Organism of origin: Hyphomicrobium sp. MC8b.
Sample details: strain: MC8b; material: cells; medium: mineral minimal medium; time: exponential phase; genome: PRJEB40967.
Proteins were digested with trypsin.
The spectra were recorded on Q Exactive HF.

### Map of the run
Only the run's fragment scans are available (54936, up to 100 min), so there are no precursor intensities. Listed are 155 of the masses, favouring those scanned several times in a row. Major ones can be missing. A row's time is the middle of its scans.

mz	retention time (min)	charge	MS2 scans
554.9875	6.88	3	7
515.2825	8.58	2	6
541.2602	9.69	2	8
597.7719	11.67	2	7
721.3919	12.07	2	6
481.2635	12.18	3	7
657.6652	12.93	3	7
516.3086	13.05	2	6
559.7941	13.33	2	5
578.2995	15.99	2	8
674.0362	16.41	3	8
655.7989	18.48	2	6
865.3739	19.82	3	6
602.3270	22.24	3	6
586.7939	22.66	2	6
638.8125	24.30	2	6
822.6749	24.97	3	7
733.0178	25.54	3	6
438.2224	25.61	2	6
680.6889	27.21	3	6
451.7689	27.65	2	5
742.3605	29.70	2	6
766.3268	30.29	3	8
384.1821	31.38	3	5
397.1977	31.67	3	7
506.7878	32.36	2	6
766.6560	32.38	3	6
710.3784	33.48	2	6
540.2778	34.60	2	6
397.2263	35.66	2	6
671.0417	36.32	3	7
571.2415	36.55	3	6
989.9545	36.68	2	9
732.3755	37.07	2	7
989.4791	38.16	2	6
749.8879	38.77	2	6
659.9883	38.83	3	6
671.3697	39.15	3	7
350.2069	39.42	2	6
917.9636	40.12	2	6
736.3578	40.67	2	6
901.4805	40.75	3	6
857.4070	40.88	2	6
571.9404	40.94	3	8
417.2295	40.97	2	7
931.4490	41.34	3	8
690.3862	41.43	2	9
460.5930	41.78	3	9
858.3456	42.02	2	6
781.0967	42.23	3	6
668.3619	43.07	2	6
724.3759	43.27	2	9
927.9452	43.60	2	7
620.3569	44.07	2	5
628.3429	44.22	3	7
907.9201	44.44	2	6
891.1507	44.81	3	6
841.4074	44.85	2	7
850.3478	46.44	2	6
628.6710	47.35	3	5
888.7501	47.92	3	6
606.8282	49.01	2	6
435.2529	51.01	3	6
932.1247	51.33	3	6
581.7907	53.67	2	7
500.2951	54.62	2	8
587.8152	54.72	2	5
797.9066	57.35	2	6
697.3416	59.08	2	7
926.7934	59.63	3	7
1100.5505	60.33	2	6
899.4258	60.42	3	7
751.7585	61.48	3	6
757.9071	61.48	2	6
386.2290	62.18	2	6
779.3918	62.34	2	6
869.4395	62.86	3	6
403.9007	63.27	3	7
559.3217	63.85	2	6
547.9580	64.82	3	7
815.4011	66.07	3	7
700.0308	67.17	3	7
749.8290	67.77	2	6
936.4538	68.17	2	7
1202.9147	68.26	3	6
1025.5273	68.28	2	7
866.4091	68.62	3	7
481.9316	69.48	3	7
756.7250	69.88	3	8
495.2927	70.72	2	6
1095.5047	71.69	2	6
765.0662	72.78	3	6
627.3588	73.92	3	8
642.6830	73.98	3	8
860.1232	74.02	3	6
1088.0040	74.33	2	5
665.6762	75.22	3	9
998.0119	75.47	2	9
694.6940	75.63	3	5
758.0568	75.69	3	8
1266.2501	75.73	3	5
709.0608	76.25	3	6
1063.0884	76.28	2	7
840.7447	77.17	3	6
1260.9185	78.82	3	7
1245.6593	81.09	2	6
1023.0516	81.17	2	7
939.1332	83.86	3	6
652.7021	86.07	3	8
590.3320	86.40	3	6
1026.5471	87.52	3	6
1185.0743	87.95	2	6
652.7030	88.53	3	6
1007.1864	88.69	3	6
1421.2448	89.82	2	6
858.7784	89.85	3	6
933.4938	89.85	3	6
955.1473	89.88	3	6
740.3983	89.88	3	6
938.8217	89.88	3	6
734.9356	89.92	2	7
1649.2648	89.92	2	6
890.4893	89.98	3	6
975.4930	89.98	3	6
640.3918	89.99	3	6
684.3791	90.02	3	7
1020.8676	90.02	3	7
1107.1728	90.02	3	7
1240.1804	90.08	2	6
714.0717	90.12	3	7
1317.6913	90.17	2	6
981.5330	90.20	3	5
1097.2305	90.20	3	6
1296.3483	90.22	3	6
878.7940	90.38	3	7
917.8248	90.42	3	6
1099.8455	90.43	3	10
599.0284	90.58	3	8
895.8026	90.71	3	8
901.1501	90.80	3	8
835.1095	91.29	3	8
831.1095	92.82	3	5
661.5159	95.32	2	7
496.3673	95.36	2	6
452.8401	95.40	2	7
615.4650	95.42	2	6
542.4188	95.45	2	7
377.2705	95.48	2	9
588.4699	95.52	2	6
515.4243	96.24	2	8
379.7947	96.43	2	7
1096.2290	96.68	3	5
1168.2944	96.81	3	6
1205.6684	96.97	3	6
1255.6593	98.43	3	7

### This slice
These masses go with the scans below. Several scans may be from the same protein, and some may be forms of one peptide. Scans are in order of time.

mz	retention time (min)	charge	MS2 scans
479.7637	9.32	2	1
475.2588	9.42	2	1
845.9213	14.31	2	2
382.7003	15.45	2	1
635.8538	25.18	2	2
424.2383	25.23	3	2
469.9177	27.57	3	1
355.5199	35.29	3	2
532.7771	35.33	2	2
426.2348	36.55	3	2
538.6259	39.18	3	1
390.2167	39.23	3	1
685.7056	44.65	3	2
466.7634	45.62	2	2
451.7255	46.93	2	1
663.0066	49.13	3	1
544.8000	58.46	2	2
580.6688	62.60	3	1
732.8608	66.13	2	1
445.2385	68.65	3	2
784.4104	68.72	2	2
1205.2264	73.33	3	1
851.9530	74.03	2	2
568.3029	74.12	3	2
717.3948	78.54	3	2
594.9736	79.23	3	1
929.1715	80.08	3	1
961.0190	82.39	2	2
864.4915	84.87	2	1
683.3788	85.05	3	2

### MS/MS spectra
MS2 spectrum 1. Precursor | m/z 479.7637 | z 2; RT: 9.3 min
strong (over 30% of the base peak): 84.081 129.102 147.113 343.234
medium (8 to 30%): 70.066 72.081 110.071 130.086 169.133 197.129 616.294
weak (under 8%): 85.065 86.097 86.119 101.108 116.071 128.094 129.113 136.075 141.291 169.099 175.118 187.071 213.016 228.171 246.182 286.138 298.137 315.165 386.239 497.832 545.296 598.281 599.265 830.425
Candidate: KGEVSDPVK
P(correct): 0.99
Source protein: Parvulin-like PPIase (HYPDE_39098, N0B7A6, Hyphomicrobium denitrificans)
Ion assignments:
mz,ion
70.066,imm. P
72.081,imm. V
84.081,imm. K-NH3
101.108,a1
129.102,y1-H2O
130.086,y1-NH3
147.113,y1
169.099,b2-NH3
169.133,internal PV-CO
187.071,internal GE
197.129,internal PV
228.171,y2-H2O
246.182,y2
286.138,internal GEV
298.137,b3-NH3
315.165,b3
343.234,y3
545.296,y5
598.281,b6-H2O
599.265,b6-NH3
616.294,b6
830.425,y8

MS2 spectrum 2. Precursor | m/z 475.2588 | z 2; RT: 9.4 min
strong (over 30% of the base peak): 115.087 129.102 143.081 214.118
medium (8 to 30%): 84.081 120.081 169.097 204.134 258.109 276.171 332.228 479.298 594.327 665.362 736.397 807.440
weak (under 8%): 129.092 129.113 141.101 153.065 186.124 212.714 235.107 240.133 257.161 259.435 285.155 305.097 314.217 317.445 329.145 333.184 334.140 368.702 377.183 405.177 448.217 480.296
Candidate: AAAAADFKGK
P(correct): 0.99
Source protein: Probable cytosol aminopeptidase (pepA, A0A1I7NWD3, Hyphomicrobium facile)
Ion assignments:
mz,ion
84.081,imm. K-NH3
115.087,a2
120.081,imm. F
129.102,y1-H2O
143.081,b2
186.124,a3
204.134,y2
214.118,b3
257.161,a4
258.109,internal AAD
276.171,internal FK
285.155,b4
314.217,y3-H2O
329.145,internal AAAD
332.228,y3
333.184,y6²⁺
334.140,internal ADF
368.702,y7²⁺
405.177,internal AADF
448.217,internal DFKG
479.298,y4
594.327,y5
665.362,y6
736.397,y7
807.440,y8

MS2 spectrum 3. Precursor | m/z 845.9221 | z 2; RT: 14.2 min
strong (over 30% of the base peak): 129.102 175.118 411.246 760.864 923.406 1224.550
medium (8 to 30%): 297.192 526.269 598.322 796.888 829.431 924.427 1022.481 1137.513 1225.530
Candidate: VAPAKSDVHMEDVHR
P(correct): 0.99
Ion assignments:
mz,ion
175.118,y1
297.192,internal PAK
411.246,y3
526.269,y4
598.322,internal PAKSDV
760.864,y13²⁺
923.406,y7
1022.481,y8
1137.513,y9
1224.550,y10

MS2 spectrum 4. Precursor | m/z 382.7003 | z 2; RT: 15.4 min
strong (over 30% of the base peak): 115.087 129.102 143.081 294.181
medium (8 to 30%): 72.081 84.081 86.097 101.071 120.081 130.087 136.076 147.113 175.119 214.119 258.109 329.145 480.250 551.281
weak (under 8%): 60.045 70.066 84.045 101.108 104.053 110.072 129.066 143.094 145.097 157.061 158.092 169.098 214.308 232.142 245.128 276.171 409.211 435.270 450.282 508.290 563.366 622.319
Compared with scan 2, the neutral mass is about 185.12 Da lighter. Recurring here: that scan's b2 and b3. Moved by the same mass: scan 2's y3 to 147.113 (y1 here), y4 to 294.181 (y2 here), y5 to 409.211 (y3 here), y6 to 480.250 (y4 here), y7 to 551.281 (y5 here).
Candidate: AAAAADFK
P(correct): 0.99
Source protein: Probable cytosol aminopeptidase (pepA, A0A1I7NWD3, Hyphomicrobium facile)
Ion assignments:
mz,ion
84.081,imm. K-NH3
101.108,imm. K
115.087,a2
120.081,imm. F
129.102,y1-H2O
130.087,y1-NH3
143.081,b2
147.113,y1
214.119,b3
258.109,internal AAD
276.171,y2-H2O
294.181,y2
329.145,internal AAAD
409.211,y3
480.250,y4
551.281,y5
622.319,y6

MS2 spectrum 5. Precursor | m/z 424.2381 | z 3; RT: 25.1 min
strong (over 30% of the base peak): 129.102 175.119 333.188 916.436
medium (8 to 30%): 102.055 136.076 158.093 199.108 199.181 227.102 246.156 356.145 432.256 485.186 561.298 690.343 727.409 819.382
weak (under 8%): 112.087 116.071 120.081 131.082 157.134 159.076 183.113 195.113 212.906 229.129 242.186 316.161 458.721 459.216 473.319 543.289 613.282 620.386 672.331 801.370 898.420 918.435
Candidate: LLKPEEEVSAR
P(correct): 0.99
Source protein: Parvulin-like PPIase (HYPDE_39098, N0B7A6, Hyphomicrobium denitrificans)
Ion assignments:
mz,ion
102.055,imm. E
112.087,imm. R-NH3
131.082,internal SA-CO
158.093,y1-NH3
159.076,internal SA
175.119,y1
199.108,internal PE-CO
199.181,a2
227.102,internal PE
229.129,y2-NH3
242.186,internal LK
246.156,y2
316.161,y3-NH3
333.188,y3
356.145,internal PEE
432.256,y4
458.721,y8²⁺
485.186,internal PEEE
543.289,y5-H2O
561.298,y5
672.331,y6-H2O
690.343,y6
801.370,y7-H2O
819.382,y7
898.420,y8-H2O
916.436,y8

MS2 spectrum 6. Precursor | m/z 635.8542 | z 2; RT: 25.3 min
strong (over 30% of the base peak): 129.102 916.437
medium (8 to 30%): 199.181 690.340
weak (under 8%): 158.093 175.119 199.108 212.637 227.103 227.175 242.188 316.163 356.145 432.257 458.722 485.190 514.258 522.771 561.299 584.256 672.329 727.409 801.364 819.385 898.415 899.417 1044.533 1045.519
Same neutral mass as scan 5, at another charge and at about the same time. Recurring here: that scan's y1, y4, y5, y6, y7, y8 and y8²⁺.
Candidate: LLKPEEEVSAR
P(correct): 0.99
Source protein: Parvulin-like PPIase (HYPDE_39098, N0B7A6, Hyphomicrobium denitrificans)
Ion assignments:
mz,ion
158.093,y1-NH3
175.119,y1
199.108,internal PE-CO
199.181,a2
227.103,internal PE
227.175,b2
242.188,internal LK
316.163,y3-NH3
356.145,internal PEE
432.257,y4
458.722,y8²⁺
485.190,internal PEEE
514.258,y9-NH3²⁺
522.771,y9²⁺
561.299,y5
584.256,internal PEEEV
672.329,y6-H2O
690.340,y6
819.385,y7
899.417,y8-NH3
916.437,y8
1044.533,y9

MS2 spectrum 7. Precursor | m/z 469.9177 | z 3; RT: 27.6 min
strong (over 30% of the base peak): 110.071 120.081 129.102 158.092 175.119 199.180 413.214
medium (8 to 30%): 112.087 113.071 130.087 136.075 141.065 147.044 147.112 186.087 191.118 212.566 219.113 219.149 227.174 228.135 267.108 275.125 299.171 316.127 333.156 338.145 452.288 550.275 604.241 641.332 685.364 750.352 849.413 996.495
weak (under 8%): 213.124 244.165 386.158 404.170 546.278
Candidate: LLNAFVAEHHEK
P(correct): 0.99
Source protein: Probable cytosol aminopeptidase (pepA, A0A1I7NWD3, Hyphomicrobium facile)
Ion assignments:
mz,ion
110.071,imm. H
120.081,imm. F
129.102,y1-H2O
130.087,y1-NH3
147.112,y1
158.092,internal NA-CO
186.087,internal NA
191.118,internal AF-CO
199.180,a2
219.113,internal AF
227.174,b2
228.135,internal LN
267.108,internal EH
275.125,internal HH
299.171,internal LNA
333.156,internal NAF
338.145,internal AEH
386.158,internal EHH-H2O
404.170,internal EHH
413.214,y3
550.275,y4
750.352,y6
849.413,y7
996.495,y8

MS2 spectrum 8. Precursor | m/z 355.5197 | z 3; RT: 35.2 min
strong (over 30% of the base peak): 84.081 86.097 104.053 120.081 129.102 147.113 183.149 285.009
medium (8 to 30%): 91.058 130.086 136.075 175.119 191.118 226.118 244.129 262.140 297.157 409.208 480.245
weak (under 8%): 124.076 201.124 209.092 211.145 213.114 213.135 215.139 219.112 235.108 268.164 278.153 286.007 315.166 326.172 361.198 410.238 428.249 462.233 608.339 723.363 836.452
Candidate: MPLDKAFDK
P(correct): 0.99
Source protein: Probable cytosol aminopeptidase (pepA, A0A1I7NWD3, Hyphomicrobium facile)
Ion assignments:
mz,ion
84.081,imm. K-NH3
86.097,imm. L/I
104.053,imm. M
120.081,imm. F
129.102,y1-H2O
130.086,y1-NH3
147.113,y1
183.149,internal PL-CO
191.118,internal AF-CO
211.145,internal PL
219.112,internal AF
244.129,y2-H2O
262.140,y2
315.166,internal DKA
326.172,internal PLD
409.208,y3
428.249,internal LDKA
462.233,y4-H2O
480.245,y4
608.339,y5
723.363,y6
836.452,y7

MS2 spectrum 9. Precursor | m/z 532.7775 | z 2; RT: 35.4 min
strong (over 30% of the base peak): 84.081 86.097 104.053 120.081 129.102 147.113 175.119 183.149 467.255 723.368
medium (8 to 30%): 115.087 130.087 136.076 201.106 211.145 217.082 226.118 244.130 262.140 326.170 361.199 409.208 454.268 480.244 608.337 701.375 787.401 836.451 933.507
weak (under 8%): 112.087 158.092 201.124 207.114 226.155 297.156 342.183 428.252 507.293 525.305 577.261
The same neutral mass as scan 8, at another charge and at about the same time. The peaks in common include that scan's y1, y2, y3, y4, y5, y6 and y7.
Candidate: MPLDKAFDK
P(correct): 0.99
Source protein: Probable cytosol aminopeptidase (pepA, A0A1I7NWD3, Hyphomicrobium facile)
Ion assignments:
mz,ion
84.081,imm. K-NH3
86.097,imm. L/I
104.053,imm. M
120.081,imm. F
129.102,y1-H2O
130.087,y1-NH3
147.113,y1
183.149,internal PL-CO
201.106,a2
211.145,internal PL
244.130,y2-H2O
262.140,y2
326.170,internal PLD
342.183,b3
409.208,y3
428.252,internal LDKA
454.268,internal PLDK
467.255,y8²⁺
480.244,y4
525.305,internal PLDKA
608.337,y5
723.368,y6
836.451,y7
933.507,y8

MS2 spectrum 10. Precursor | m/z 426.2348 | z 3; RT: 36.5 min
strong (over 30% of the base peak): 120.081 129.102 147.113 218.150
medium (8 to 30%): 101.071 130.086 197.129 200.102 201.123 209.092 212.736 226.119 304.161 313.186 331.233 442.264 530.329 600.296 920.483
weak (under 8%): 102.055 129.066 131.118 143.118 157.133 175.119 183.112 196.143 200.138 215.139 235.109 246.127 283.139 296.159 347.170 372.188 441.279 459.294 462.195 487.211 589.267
Candidate: LDKGADFAQLAK
P(correct): 0.99
Source protein: Parvulin-like PPIase (HYPDE_39098, N0B7A6, Hyphomicrobium denitrificans)
Ion assignments:
mz,ion
101.071,imm. Q
120.081,imm. F
129.066,internal GA
129.102,y1-H2O
130.086,y1-NH3
147.113,y1
200.102,internal AQ
200.138,y2-H2O
201.123,a2
218.150,y2
313.186,internal AQL
331.233,y3
347.170,internal FAQ
372.188,internal DKGA
441.279,y4-H2O
442.264,y4-NH3
459.294,y4
462.195,internal DFAQ
530.329,y5
600.296,b6
920.483,y9

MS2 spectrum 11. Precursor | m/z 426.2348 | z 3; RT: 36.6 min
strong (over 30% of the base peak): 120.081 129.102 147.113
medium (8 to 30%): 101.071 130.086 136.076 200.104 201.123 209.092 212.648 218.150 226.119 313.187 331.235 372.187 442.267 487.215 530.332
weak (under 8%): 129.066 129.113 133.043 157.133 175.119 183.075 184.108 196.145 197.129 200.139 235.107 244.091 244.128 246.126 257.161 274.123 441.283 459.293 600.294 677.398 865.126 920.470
The same precursor as scan 10 and at about the same time. Shared peaks include that scan's b6, y1, y2, y3, y4, y5 and y9.
Candidate: LDKGADFAQLAK
P(correct): 0.99
Source protein: Parvulin-like PPIase (HYPDE_39098, N0B7A6, Hyphomicrobium denitrificans)
Ion assignments:
mz,ion
101.071,imm. Q
120.081,imm. F
129.066,internal GA
129.102,y1-H2O
130.086,y1-NH3
147.113,y1
200.104,internal AQ
200.139,y2-H2O
201.123,a2
218.150,y2
244.091,internal GAD
244.128,internal DK
257.161,internal KGA
313.187,internal AQL
331.235,y3
372.187,internal DKGA
441.283,y4-H2O
442.267,y4-NH3
459.293,y4
530.332,y5
600.294,b6
677.398,y6
920.470,y9

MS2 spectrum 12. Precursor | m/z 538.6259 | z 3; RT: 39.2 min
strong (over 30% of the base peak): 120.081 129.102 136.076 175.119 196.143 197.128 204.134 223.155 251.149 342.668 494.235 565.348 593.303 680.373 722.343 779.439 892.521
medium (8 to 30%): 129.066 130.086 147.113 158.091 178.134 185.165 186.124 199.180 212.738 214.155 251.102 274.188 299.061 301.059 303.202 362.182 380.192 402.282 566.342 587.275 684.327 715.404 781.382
Candidate: HIENVELVDYKVR
P(correct): 0.99
Source protein: Citramalate synthase (SAMN04488557_4131, A0A1I7NWQ7, Hyphomicrobium facile)
Ion assignments:
mz,ion
136.076,imm. Y
158.091,y1-NH3
175.119,y1
223.155,a2
251.149,b2
274.188,y2
362.182,b3-H2O
380.192,b3
402.282,y3
494.235,b4
565.348,y4
593.303,b5
680.373,y5
722.343,b6
779.439,y6
892.521,y7

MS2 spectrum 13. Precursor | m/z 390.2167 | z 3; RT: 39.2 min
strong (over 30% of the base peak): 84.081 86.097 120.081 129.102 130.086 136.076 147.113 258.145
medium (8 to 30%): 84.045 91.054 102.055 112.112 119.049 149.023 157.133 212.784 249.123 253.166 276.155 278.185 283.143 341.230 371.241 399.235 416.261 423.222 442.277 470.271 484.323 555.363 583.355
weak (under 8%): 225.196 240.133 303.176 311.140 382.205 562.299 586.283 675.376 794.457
Candidate: ALRELYFEK
P(correct): 0.99
Source protein: Parvulin-like PPIase (HYPDE_39098, N0B7A6, Hyphomicrobium denitrificans)
Ion assignments:
mz,ion
84.045,imm. E-H2O
84.081,imm. K-NH3
86.097,imm. L/I
102.055,imm. E
120.081,imm. F
129.102,y1-H2O
130.086,y1-NH3
136.076,imm. Y
147.113,y1
157.133,a2
258.145,y2-H2O
276.155,y2
283.143,internal YF-CO
311.140,internal YF
341.230,b3
399.235,internal LRE
423.222,y3
442.277,a4
470.271,b4
555.363,a5
562.299,internal RELY
583.355,b5
586.283,y4

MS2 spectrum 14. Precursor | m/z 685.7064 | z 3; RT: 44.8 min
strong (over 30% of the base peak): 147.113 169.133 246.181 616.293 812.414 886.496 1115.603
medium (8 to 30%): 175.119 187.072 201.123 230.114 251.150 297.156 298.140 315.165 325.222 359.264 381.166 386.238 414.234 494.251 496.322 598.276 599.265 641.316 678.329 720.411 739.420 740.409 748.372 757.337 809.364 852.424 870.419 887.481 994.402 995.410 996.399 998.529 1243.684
Compared with scan 1, this peptide measures about 1096.58 Da heavier. Shared peaks include scan 1's b3, b6, y1 and y2.
Candidate: KGEVSDPVKTQFGWHLVK
P(correct): 0.99
Source protein: Parvulin-like PPIase (HYPDE_39098, N0B7A6, Hyphomicrobium denitrificans)
Ion assignments:
mz,ion
147.113,y1
187.072,internal GE
230.114,internal TQ
246.181,y2
251.150,internal HL
297.156,b3-H2O
298.140,b3-NH3
315.165,b3
325.222,internal PVK
359.264,y3
381.166,internal GWH
386.238,a4
414.234,b4
494.251,internal GWHL
496.322,y4
598.276,b6-H2O
599.265,b6-NH3
616.293,b6
720.411,y12²⁺
739.420,y6
812.414,b8
886.496,y7
1115.603,y9
1243.684,y10

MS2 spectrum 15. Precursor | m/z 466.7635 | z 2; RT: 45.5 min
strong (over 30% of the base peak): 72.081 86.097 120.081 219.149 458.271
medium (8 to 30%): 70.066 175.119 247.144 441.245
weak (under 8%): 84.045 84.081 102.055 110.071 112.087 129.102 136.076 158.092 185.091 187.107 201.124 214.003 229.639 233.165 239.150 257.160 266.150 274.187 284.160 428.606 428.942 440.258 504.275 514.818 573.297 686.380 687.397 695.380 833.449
Candidate: VFIDPSVR
P(correct): 0.99
Source protein: Stringent starvation protein B (SAMN04488557_2662, A0A1I7NPW4, Hyphomicrobium facile)
Ion assignments:
mz,ion
70.066,imm. P
72.081,imm. V
86.097,imm. L/I
112.087,imm. R-NH3
120.081,imm. F
158.092,y1-NH3
175.119,y1
185.091,internal PS
187.107,internal SV
219.149,a2
229.639,y4²⁺
247.144,b2
257.160,y2-NH3
266.150,internal PSV-H2O
274.187,y2
284.160,internal PSV
440.258,y4-H2O
441.245,y4-NH3
458.271,y4
573.297,y5
686.380,y6
833.449,y7

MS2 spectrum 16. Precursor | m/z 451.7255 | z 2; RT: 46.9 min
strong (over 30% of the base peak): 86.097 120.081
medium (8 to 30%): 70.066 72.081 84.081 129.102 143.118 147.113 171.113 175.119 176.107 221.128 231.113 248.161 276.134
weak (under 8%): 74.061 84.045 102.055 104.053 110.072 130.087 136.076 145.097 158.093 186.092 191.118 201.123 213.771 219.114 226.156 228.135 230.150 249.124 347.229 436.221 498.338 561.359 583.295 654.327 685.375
Candidate: FTAFGMTK
P(correct): 0.99
Source protein: Citramalate synthase (SAMN04488557_4131, A0A1I7NWQ7, Hyphomicrobium facile)
Ion assignments:
mz,ion
74.061,imm. T
84.081,imm. K-NH3
104.053,imm. M
120.081,imm. F
129.102,y1-H2O
130.087,y1-NH3
147.113,y1
221.128,a2
230.150,y2-H2O
231.113,b2-H2O
248.161,y2
249.124,b2
276.134,internal AFG
436.221,y4
583.295,y5
654.327,y6

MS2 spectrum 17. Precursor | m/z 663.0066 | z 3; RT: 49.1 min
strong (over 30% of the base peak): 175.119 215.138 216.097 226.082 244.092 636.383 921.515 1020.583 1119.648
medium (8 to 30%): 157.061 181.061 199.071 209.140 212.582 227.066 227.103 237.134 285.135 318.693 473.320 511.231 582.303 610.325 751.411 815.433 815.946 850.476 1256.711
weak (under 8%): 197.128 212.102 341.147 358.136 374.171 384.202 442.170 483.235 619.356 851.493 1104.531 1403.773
Candidate: NENPDFHVVAIDYGLKR
P(correct): 0.90
Source protein: Carbamoyl phosphate synthase small chain (carA, A0A1I7NWN0, Hyphomicrobium facile)
Ion assignments:
mz,ion
175.119,y1
216.097,a2
226.082,b2-H2O
227.066,b2-NH3
244.092,b2
318.693,y5²⁺
341.147,internal ENP
358.136,b3
384.202,internal FHV
473.320,y4
619.356,y5-NH3
636.383,y5
751.411,y6

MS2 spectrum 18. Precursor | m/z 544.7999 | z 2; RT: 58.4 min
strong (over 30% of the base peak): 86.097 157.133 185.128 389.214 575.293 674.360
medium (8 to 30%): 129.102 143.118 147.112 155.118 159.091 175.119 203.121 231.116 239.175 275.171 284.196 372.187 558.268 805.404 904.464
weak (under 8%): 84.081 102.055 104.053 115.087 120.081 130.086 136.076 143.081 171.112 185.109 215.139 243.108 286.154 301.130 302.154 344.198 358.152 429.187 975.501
Candidate: LAVMVWNGAK
P(correct): 0.99
Source protein: Probable cytosol aminopeptidase (pepA, A0A1I7NWD3, Hyphomicrobium facile)
Ion assignments:
mz,ion
84.081,imm. K-NH3
86.097,imm. L/I
104.053,imm. M
129.102,y1-H2O
130.086,y1-NH3
143.118,internal AV-CO
147.112,y1
157.133,a2
159.091,imm. W
171.112,internal AV
185.128,b2
203.121,internal VM-CO
231.116,internal VM
243.108,internal NGA
275.171,y3
284.196,b3
286.154,internal VW
301.130,internal WN
302.154,internal AVM
358.152,internal WNG
372.187,y4-NH3
389.214,y4
429.187,internal WNGA
558.268,y5-NH3
575.293,y5
674.360,y6
805.404,y7
904.464,y8
975.501,y9

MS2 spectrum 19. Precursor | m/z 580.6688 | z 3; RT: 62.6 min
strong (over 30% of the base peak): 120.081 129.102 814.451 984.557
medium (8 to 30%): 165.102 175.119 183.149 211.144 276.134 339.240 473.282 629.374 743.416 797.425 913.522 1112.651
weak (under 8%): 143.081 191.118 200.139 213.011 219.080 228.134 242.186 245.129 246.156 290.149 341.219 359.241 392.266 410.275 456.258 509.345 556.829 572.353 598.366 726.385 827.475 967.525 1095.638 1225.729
Candidate: unknown

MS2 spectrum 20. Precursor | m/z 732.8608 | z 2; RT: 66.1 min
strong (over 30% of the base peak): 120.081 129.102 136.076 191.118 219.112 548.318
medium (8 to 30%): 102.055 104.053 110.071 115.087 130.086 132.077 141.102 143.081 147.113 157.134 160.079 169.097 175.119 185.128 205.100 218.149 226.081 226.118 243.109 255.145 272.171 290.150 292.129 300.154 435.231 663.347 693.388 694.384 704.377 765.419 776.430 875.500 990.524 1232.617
Candidate: MTNQDVLDLYPR
P(correct): 0.99
Source protein: ErfK/YbiS/YcfS/YnhG family protein (HYPDE_36973, N0BF62, Hyphomicrobium denitrificans)
Ion assignments:
mz,ion
104.053,imm. M
136.076,imm. Y
175.119,y1
205.100,a2
255.145,y2-NH3
272.171,y2
435.231,y3
548.318,y4
663.347,y5
776.430,y6
875.500,y7
990.524,y8
1232.617,y10

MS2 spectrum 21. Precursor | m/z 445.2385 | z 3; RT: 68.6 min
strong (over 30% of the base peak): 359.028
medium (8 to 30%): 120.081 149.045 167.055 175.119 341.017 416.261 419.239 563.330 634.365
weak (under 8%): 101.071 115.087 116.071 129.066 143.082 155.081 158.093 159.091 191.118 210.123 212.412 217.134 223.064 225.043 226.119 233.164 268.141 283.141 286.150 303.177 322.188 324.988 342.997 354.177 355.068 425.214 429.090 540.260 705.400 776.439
Candidate: WAGAATAAAFLQR
P(correct): 0.99
Source protein: Probable cytosol aminopeptidase (pepA, A0A1I7NWD3, Hyphomicrobium facile)
Ion assignments:
mz,ion
101.071,imm. Q
120.081,imm. F
158.093,y1-NH3
159.091,imm. W
175.119,y1
286.150,y2-NH3
303.177,y2
416.261,y3
540.260,b6-H2O
563.330,y4
634.365,y5
705.400,y6
776.439,y7

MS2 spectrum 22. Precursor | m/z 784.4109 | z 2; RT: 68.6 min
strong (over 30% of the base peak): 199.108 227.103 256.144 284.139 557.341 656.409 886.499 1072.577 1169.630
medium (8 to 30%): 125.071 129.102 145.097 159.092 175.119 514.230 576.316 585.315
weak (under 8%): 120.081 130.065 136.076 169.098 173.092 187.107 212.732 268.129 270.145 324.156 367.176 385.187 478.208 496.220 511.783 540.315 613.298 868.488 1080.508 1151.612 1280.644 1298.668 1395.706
Candidate: TAPEPWTEVPLTAR
P(correct): 0.99
Source protein: Carbamoyl phosphate synthase small chain (carA, A0A1I7NWN0, Hyphomicrobium facile)
Ion assignments:
mz,ion
145.097,a2
159.092,imm. W
169.098,internal AP
173.092,b2
175.119,y1
199.108,internal PE-CO
227.103,internal PE
256.144,internal PW-CO
270.145,b3
284.139,internal PW
324.156,internal PEP
367.176,internal PWT-H2O
385.187,internal PWT
514.230,internal EPWT
540.315,y5-NH3
557.341,y5
576.316,y10-H2O²⁺
585.315,y10²⁺
613.298,internal PWTEV
656.409,y6
868.488,y8-H2O
886.499,y8
1072.577,y9
1151.612,y10-H2O
1169.630,y10
1298.668,y11

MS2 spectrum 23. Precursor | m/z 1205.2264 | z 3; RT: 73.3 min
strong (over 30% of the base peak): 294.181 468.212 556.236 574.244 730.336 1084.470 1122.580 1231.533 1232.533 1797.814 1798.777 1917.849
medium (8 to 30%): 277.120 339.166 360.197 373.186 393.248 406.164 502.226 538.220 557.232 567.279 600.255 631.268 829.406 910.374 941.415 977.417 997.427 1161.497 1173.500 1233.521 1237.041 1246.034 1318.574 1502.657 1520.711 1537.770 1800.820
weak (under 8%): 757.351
Candidate: ENSKDPGSKDDGGNLGYFGHGQMVPQFEEVVFK via the M+1 peak
P(correct): 0.30
Not ruled out: ENSKDPGSKDDGGNLGYFGHGQMVPQFEDIVFK via the M+1 peak (0.25); ENSKDPGSKDDGGN[+0.9840]LGYFGHGQMVPQFEDIVFK (0.05); anything else (0.40)
Ion assignments for the leading candidate:
mz,ion
294.181,y2
373.186,internal PQF
393.248,y3
502.226,internal PQFE
556.236,b5-H2O
574.244,b5
631.268,internal PQFEE
730.336,internal PQFEEV
829.406,y14-NH3²⁺
941.415,b18²⁺
1122.580,y9
1173.500,b11
1237.041,b24-H2O²⁺
1537.770,y13

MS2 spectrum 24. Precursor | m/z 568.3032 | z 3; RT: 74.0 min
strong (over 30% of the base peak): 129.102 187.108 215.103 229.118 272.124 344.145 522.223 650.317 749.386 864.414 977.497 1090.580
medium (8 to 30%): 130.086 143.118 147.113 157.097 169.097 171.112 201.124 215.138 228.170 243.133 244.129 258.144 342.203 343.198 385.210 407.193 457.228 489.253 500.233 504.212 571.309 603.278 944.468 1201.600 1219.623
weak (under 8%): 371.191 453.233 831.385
Candidate: LGVS[+27.9949]VEILDVKDMEK
P(correct): 0.85
Not ruled out: anything else (0.15)
Source protein: Probable cytosol aminopeptidase (pepA, A0A1I7NWD3, Hyphomicrobium facile)
Ion assignments:
mz,ion
129.102,y1-H2O
130.086,y1-NH3
143.118,a2
147.113,y1
157.097,internal GV
171.112,b2
187.108,internal VS[+27.9949]-CO
201.124,internal VE-CO
215.103,internal VS[+27.9949]
215.138,internal EI-CO
228.170,internal VK
229.118,internal VE
243.133,internal EI
244.129,internal KD
258.144,y2-H2O
272.124,internal GVS[+27.9949]
342.203,internal VEI
343.198,internal DVK
344.145,internal S[+27.9949]VE
371.191,internal GVS[+27.9949]V
385.210,b4
407.193,y3
457.228,internal S[+27.9949]VEI
489.253,y8²⁺
504.212,y4-H2O
522.223,y4
650.317,y5
749.386,y6
864.414,y7
977.497,y8
1090.580,y9
1219.623,y10

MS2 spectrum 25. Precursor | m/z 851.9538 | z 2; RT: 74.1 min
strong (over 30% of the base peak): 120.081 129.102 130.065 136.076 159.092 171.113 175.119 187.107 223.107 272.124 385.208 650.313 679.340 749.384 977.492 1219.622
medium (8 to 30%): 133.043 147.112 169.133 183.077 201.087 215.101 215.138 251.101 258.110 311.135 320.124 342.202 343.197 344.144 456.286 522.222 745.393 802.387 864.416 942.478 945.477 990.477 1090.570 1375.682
The same neutral mass as scan 24, at another charge and at about the same time. Shared peaks include that scan's y1, y4, y5, y6, y7, y8, y9 and y10.
Candidate: LGVS[+27.9949]VEILDVKDMEK
P(correct): 0.85
Not ruled out: anything else (0.15)
Source protein: Probable cytosol aminopeptidase (pepA, A0A1I7NWD3, Hyphomicrobium facile)
Ion assignments:
mz,ion
129.102,y1-H2O
147.112,y1
171.113,b2
272.124,internal GVS[+27.9949]
342.202,internal VEI
343.197,internal DVK
344.144,internal S[+27.9949]VE
385.208,b4
522.222,y4
650.313,y5
749.384,y6
864.416,y7
977.492,y8
1090.570,y9
1219.622,y10

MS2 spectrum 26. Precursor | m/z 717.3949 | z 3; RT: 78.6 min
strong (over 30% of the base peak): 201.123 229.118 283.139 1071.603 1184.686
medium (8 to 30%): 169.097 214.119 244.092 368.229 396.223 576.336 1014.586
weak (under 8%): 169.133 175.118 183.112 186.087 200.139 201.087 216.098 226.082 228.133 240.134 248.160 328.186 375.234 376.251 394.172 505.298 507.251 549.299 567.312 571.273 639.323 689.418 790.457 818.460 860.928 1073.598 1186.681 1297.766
Candidate: DLVNEPANILGPVELAEKTK
P(correct): 0.99
Source protein: Probable cytosol aminopeptidase (pepA, A0A1I7NWD3, Hyphomicrobium facile)
Ion assignments:
mz,ion
169.097,internal PA
186.087,internal AN
200.139,internal NI-CO
201.087,internal AE
201.123,a2
214.119,internal VN
216.098,internal NE-CO
226.082,internal NE-H2O
228.133,internal NI
229.118,b2
244.092,internal NE
248.160,y2
283.139,internal PAN
328.186,b3
376.251,y3
396.223,internal PANI
505.298,y4
571.273,b5
576.336,y5
689.418,y6
790.457,y15²⁺
818.460,y7
1014.586,y9
1071.603,y10
1184.686,y11
1297.766,y12

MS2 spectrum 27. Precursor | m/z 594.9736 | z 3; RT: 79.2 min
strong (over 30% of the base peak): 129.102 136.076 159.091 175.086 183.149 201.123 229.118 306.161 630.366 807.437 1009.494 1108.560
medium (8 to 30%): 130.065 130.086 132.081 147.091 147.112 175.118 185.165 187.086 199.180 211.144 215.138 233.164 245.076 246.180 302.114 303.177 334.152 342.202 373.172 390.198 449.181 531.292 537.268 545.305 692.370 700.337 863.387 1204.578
Candidate: FWDLIVSEDRFEVK
P(correct): 0.90
Source protein: Stringent starvation protein B (SAMN04488557_2662, A0A1I7NPW4, Hyphomicrobium facile)
Ion assignments:
mz,ion
129.102,y1-H2O
130.086,y1-NH3
147.112,y1
159.091,imm. W
246.180,y2
306.161,a2
334.152,b2
342.202,internal DLI
449.181,b3
1009.494,y8
1108.560,y9

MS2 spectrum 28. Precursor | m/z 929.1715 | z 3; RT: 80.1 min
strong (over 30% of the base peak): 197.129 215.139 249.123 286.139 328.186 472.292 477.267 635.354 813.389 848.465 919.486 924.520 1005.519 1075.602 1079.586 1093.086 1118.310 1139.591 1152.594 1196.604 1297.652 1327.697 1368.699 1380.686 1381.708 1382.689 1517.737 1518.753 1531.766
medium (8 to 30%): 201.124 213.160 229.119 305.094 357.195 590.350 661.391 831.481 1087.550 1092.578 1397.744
Candidate: LVDSGKPVFGIC[+57.0215]LGHQMLGLALGATTK via the M+2 peak
P(correct): 0.90
Source protein: Carbamoyl phosphate synthase small chain (carA, A0A1I7NWN0, Hyphomicrobium facile)
Ion assignments:
mz,ion
213.160,b2
328.186,b3
477.267,y5
590.350,y6
661.391,y7
831.481,y9
1005.519,b19²⁺
1075.602,y11
1092.578,y21²⁺
1093.086,y21²⁺ iso1
1397.744,y14

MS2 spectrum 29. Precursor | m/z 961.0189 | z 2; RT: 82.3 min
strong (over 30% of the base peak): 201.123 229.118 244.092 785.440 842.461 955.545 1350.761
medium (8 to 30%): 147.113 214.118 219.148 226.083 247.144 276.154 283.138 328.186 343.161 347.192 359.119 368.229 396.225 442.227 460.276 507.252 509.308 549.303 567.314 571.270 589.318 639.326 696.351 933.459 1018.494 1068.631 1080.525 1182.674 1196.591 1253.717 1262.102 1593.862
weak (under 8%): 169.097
Against scan 26, the neutral mass is about 229.14 Da lighter. Recurring here: that scan's b2, b3 and b5. Shifted by that mass: that scan's y3 to 147.113 (y1 here), y4 to 276.154 (y2 here), y5 to 347.192 (y3 here), y6 to 460.276 (y4 here), y7 to 589.318 (y5 here).
Candidate: DLVNEPANILGPVELAEK
P(correct): 0.99
Source protein: Probable cytosol aminopeptidase (pepA, A0A1I7NWD3, Hyphomicrobium facile)
Ion assignments:
mz,ion
147.113,y1
169.097,internal PA
201.123,a2
214.118,internal VN
226.083,internal NE-H2O
229.118,b2
244.092,internal NE
276.154,y2
283.138,internal PAN
328.186,b3
343.161,internal VNE
347.192,y3
396.225,internal PANI
442.227,b4
460.276,y4
509.308,internal PANIL
571.270,b5
589.318,y5
785.440,y7
842.461,y8
955.545,y9
1068.631,y10
1182.674,y11
1253.717,y12
1350.761,y13
1593.862,y15

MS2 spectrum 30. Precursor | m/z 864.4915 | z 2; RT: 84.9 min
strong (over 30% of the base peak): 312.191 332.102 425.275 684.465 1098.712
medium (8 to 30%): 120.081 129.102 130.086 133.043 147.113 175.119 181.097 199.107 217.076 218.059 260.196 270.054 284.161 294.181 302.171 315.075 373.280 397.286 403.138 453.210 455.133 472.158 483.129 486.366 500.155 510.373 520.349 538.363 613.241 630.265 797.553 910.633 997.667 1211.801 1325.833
Candidate: C[+57.0215]GNANLTSIIPTLLLK
P(correct): 0.99
Source protein: Citramalate synthase (SAMN04488557_4131, A0A1I7NWQ7, Hyphomicrobium facile)
Ion assignments:
mz,ion
129.102,y1-H2O
130.086,y1-NH3
133.043,a1
147.113,y1
181.097,internal PT-H2O
199.107,internal PT
218.059,b2
260.196,y2
284.161,internal LTS-H2O
294.181,internal IPT-H2O
302.171,internal LTS
312.191,internal IPT
315.075,b3-NH3
332.102,b3
373.280,y3
403.138,b4
425.275,internal IIPT
486.366,y4
500.155,b5-NH3
538.363,internal PTLLL
613.241,b6-NH3
630.265,b6
684.465,y6
797.553,y7
910.633,y8
997.667,y9
1098.712,y10
1211.801,y11
1325.833,y12

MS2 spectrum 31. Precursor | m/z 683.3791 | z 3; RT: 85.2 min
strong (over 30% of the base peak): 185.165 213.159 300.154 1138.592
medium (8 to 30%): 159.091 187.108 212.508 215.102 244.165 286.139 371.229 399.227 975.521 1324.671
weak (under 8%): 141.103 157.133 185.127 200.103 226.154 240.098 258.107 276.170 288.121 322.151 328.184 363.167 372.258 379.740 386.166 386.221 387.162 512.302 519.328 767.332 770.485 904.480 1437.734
Candidate: LVLADVLWYAQEQFKPK
P(correct): 0.99
Source protein: Probable cytosol aminopeptidase (pepA, A0A1I7NWD3, Hyphomicrobium facile)
Ion assignments:
mz,ion
157.133,internal LA-CO
159.091,imm. W
185.127,internal LA
185.165,a2
187.108,internal DV-CO
200.103,internal AQ
213.159,b2
215.102,internal DV
226.154,y2-H2O
240.098,internal QE-H2O
244.165,y2
258.107,internal QE
276.170,internal FK
286.139,internal ADV
300.154,internal LAD
328.184,internal DVL
363.167,internal YAQ
372.258,y3
386.166,internal QEQ
512.302,b5
519.328,y4
904.480,y7
975.521,y8
1138.592,y9
1324.671,y10
1437.734,y11

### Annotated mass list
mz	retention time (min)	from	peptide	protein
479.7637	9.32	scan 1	KGEVSDPVK	Parvulin-like PPIase (N0B7A6)
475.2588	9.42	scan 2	AAAAADFKGK	pepA
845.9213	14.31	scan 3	VAPAKSDVHMEDVHR	-
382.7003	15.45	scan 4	AAAAADFK	pepA
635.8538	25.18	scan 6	LLKPEEEVSAR	Parvulin-like PPIase (N0B7A6)
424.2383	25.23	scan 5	LLKPEEEVSAR	Parvulin-like PPIase (N0B7A6)
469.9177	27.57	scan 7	LLNAFVAEHHEK	pepA
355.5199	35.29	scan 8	MPLDKAFDK	pepA
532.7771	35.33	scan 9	MPLDKAFDK	pepA
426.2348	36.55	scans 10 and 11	LDKGADFAQLAK	Parvulin-like PPIase (N0B7A6)
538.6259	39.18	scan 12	HIENVELVDYKVR	Citramalate synthase (A0A1I7NWQ7)
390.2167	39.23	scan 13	ALRELYFEK	Parvulin-like PPIase (N0B7A6)
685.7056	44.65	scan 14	KGEVSDPVKTQFGWHLVK	Parvulin-like PPIase (N0B7A6)
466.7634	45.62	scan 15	VFIDPSVR	Stringent starvation protein B (A0A1I7NPW4)
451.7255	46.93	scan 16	FTAFGMTK	Citramalate synthase (A0A1I7NWQ7)
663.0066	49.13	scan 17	NENPDFHVVAIDYGLKR	carA
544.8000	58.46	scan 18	LAVMVWNGAK	pepA
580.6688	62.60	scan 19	not assigned	-
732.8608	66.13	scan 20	MTNQDVLDLYPR	ErfK/YbiS/YcfS/YnhG family protein (N0BF62)
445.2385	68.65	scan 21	WAGAATAAAFLQR	pepA
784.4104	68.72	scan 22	TAPEPWTEVPLTAR	carA
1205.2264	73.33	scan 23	ENSKDPGSKDDGGNLGYFGHGQMVPQFEEVVFK via the M+1 peak (only a guess)	-
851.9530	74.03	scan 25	LGVS[+27.9949]VEILDVKDMEK	pepA
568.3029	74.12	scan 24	LGVS[+27.9949]VEILDVKDMEK	pepA
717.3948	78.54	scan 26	DLVNEPANILGPVELAEKTK	pepA
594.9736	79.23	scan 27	FWDLIVSEDRFEVK	Stringent starvation protein B (A0A1I7NPW4)
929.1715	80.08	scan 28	LVDSGKPVFGIC[+57.0215]LGHQMLGLALGATTK via the M+2 peak	carA
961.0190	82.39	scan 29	DLVNEPANILGPVELAEK	pepA
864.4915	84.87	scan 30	C[+57.0215]GNANLTSIIPTLLLK	Citramalate synthase (A0A1I7NWQ7)
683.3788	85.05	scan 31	LVLADVLWYAQEQFKPK	pepA

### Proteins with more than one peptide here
- Scans 1, 5, 6, 10, 11, 13 and 14: 5 peptides of Parvulin-like PPIase (HYPDE_39098, N0B7A6, Hyphomicrobium denitrificans). These scans cover residues 145-153, 174-184, 201-212 and 248-265 of its 354 residues.
- Scans 2, 4, 7, 8, 9, 18, 21, 24, 25, 26, 29 and 31: 10 peptides of Probable cytosol aminopeptidase (pepA, A0A1I7NWD3, Hyphomicrobium facile). These scans cover residues 48-57, 192-211, 216-230, 249-258, 358-374, 422-430, 446-458 and 495-506 of its 509 residues.
- Scans 12, 16 and 30: 3 peptides of Citramalate synthase (SAMN04488557_4131, A0A1I7NWQ7, Hyphomicrobium facile). These scans cover residues 70-77, 240-255 and 469-481 of its 543 residues.
- Scans 15 and 27: 2 peptides of Stringent starvation protein B (SAMN04488557_2662, A0A1I7NPW4, Hyphomicrobium facile). These scans cover residues 72-85 and 104-111 of its 227 residues.
- Scans 17, 22 and 28: 3 peptides of Carbamoyl phosphate synthase small chain (carA, A0A1I7NWN0, Hyphomicrobium facile). These scans cover residues 2-15, 199-215 and 271-297 of its 399 residues.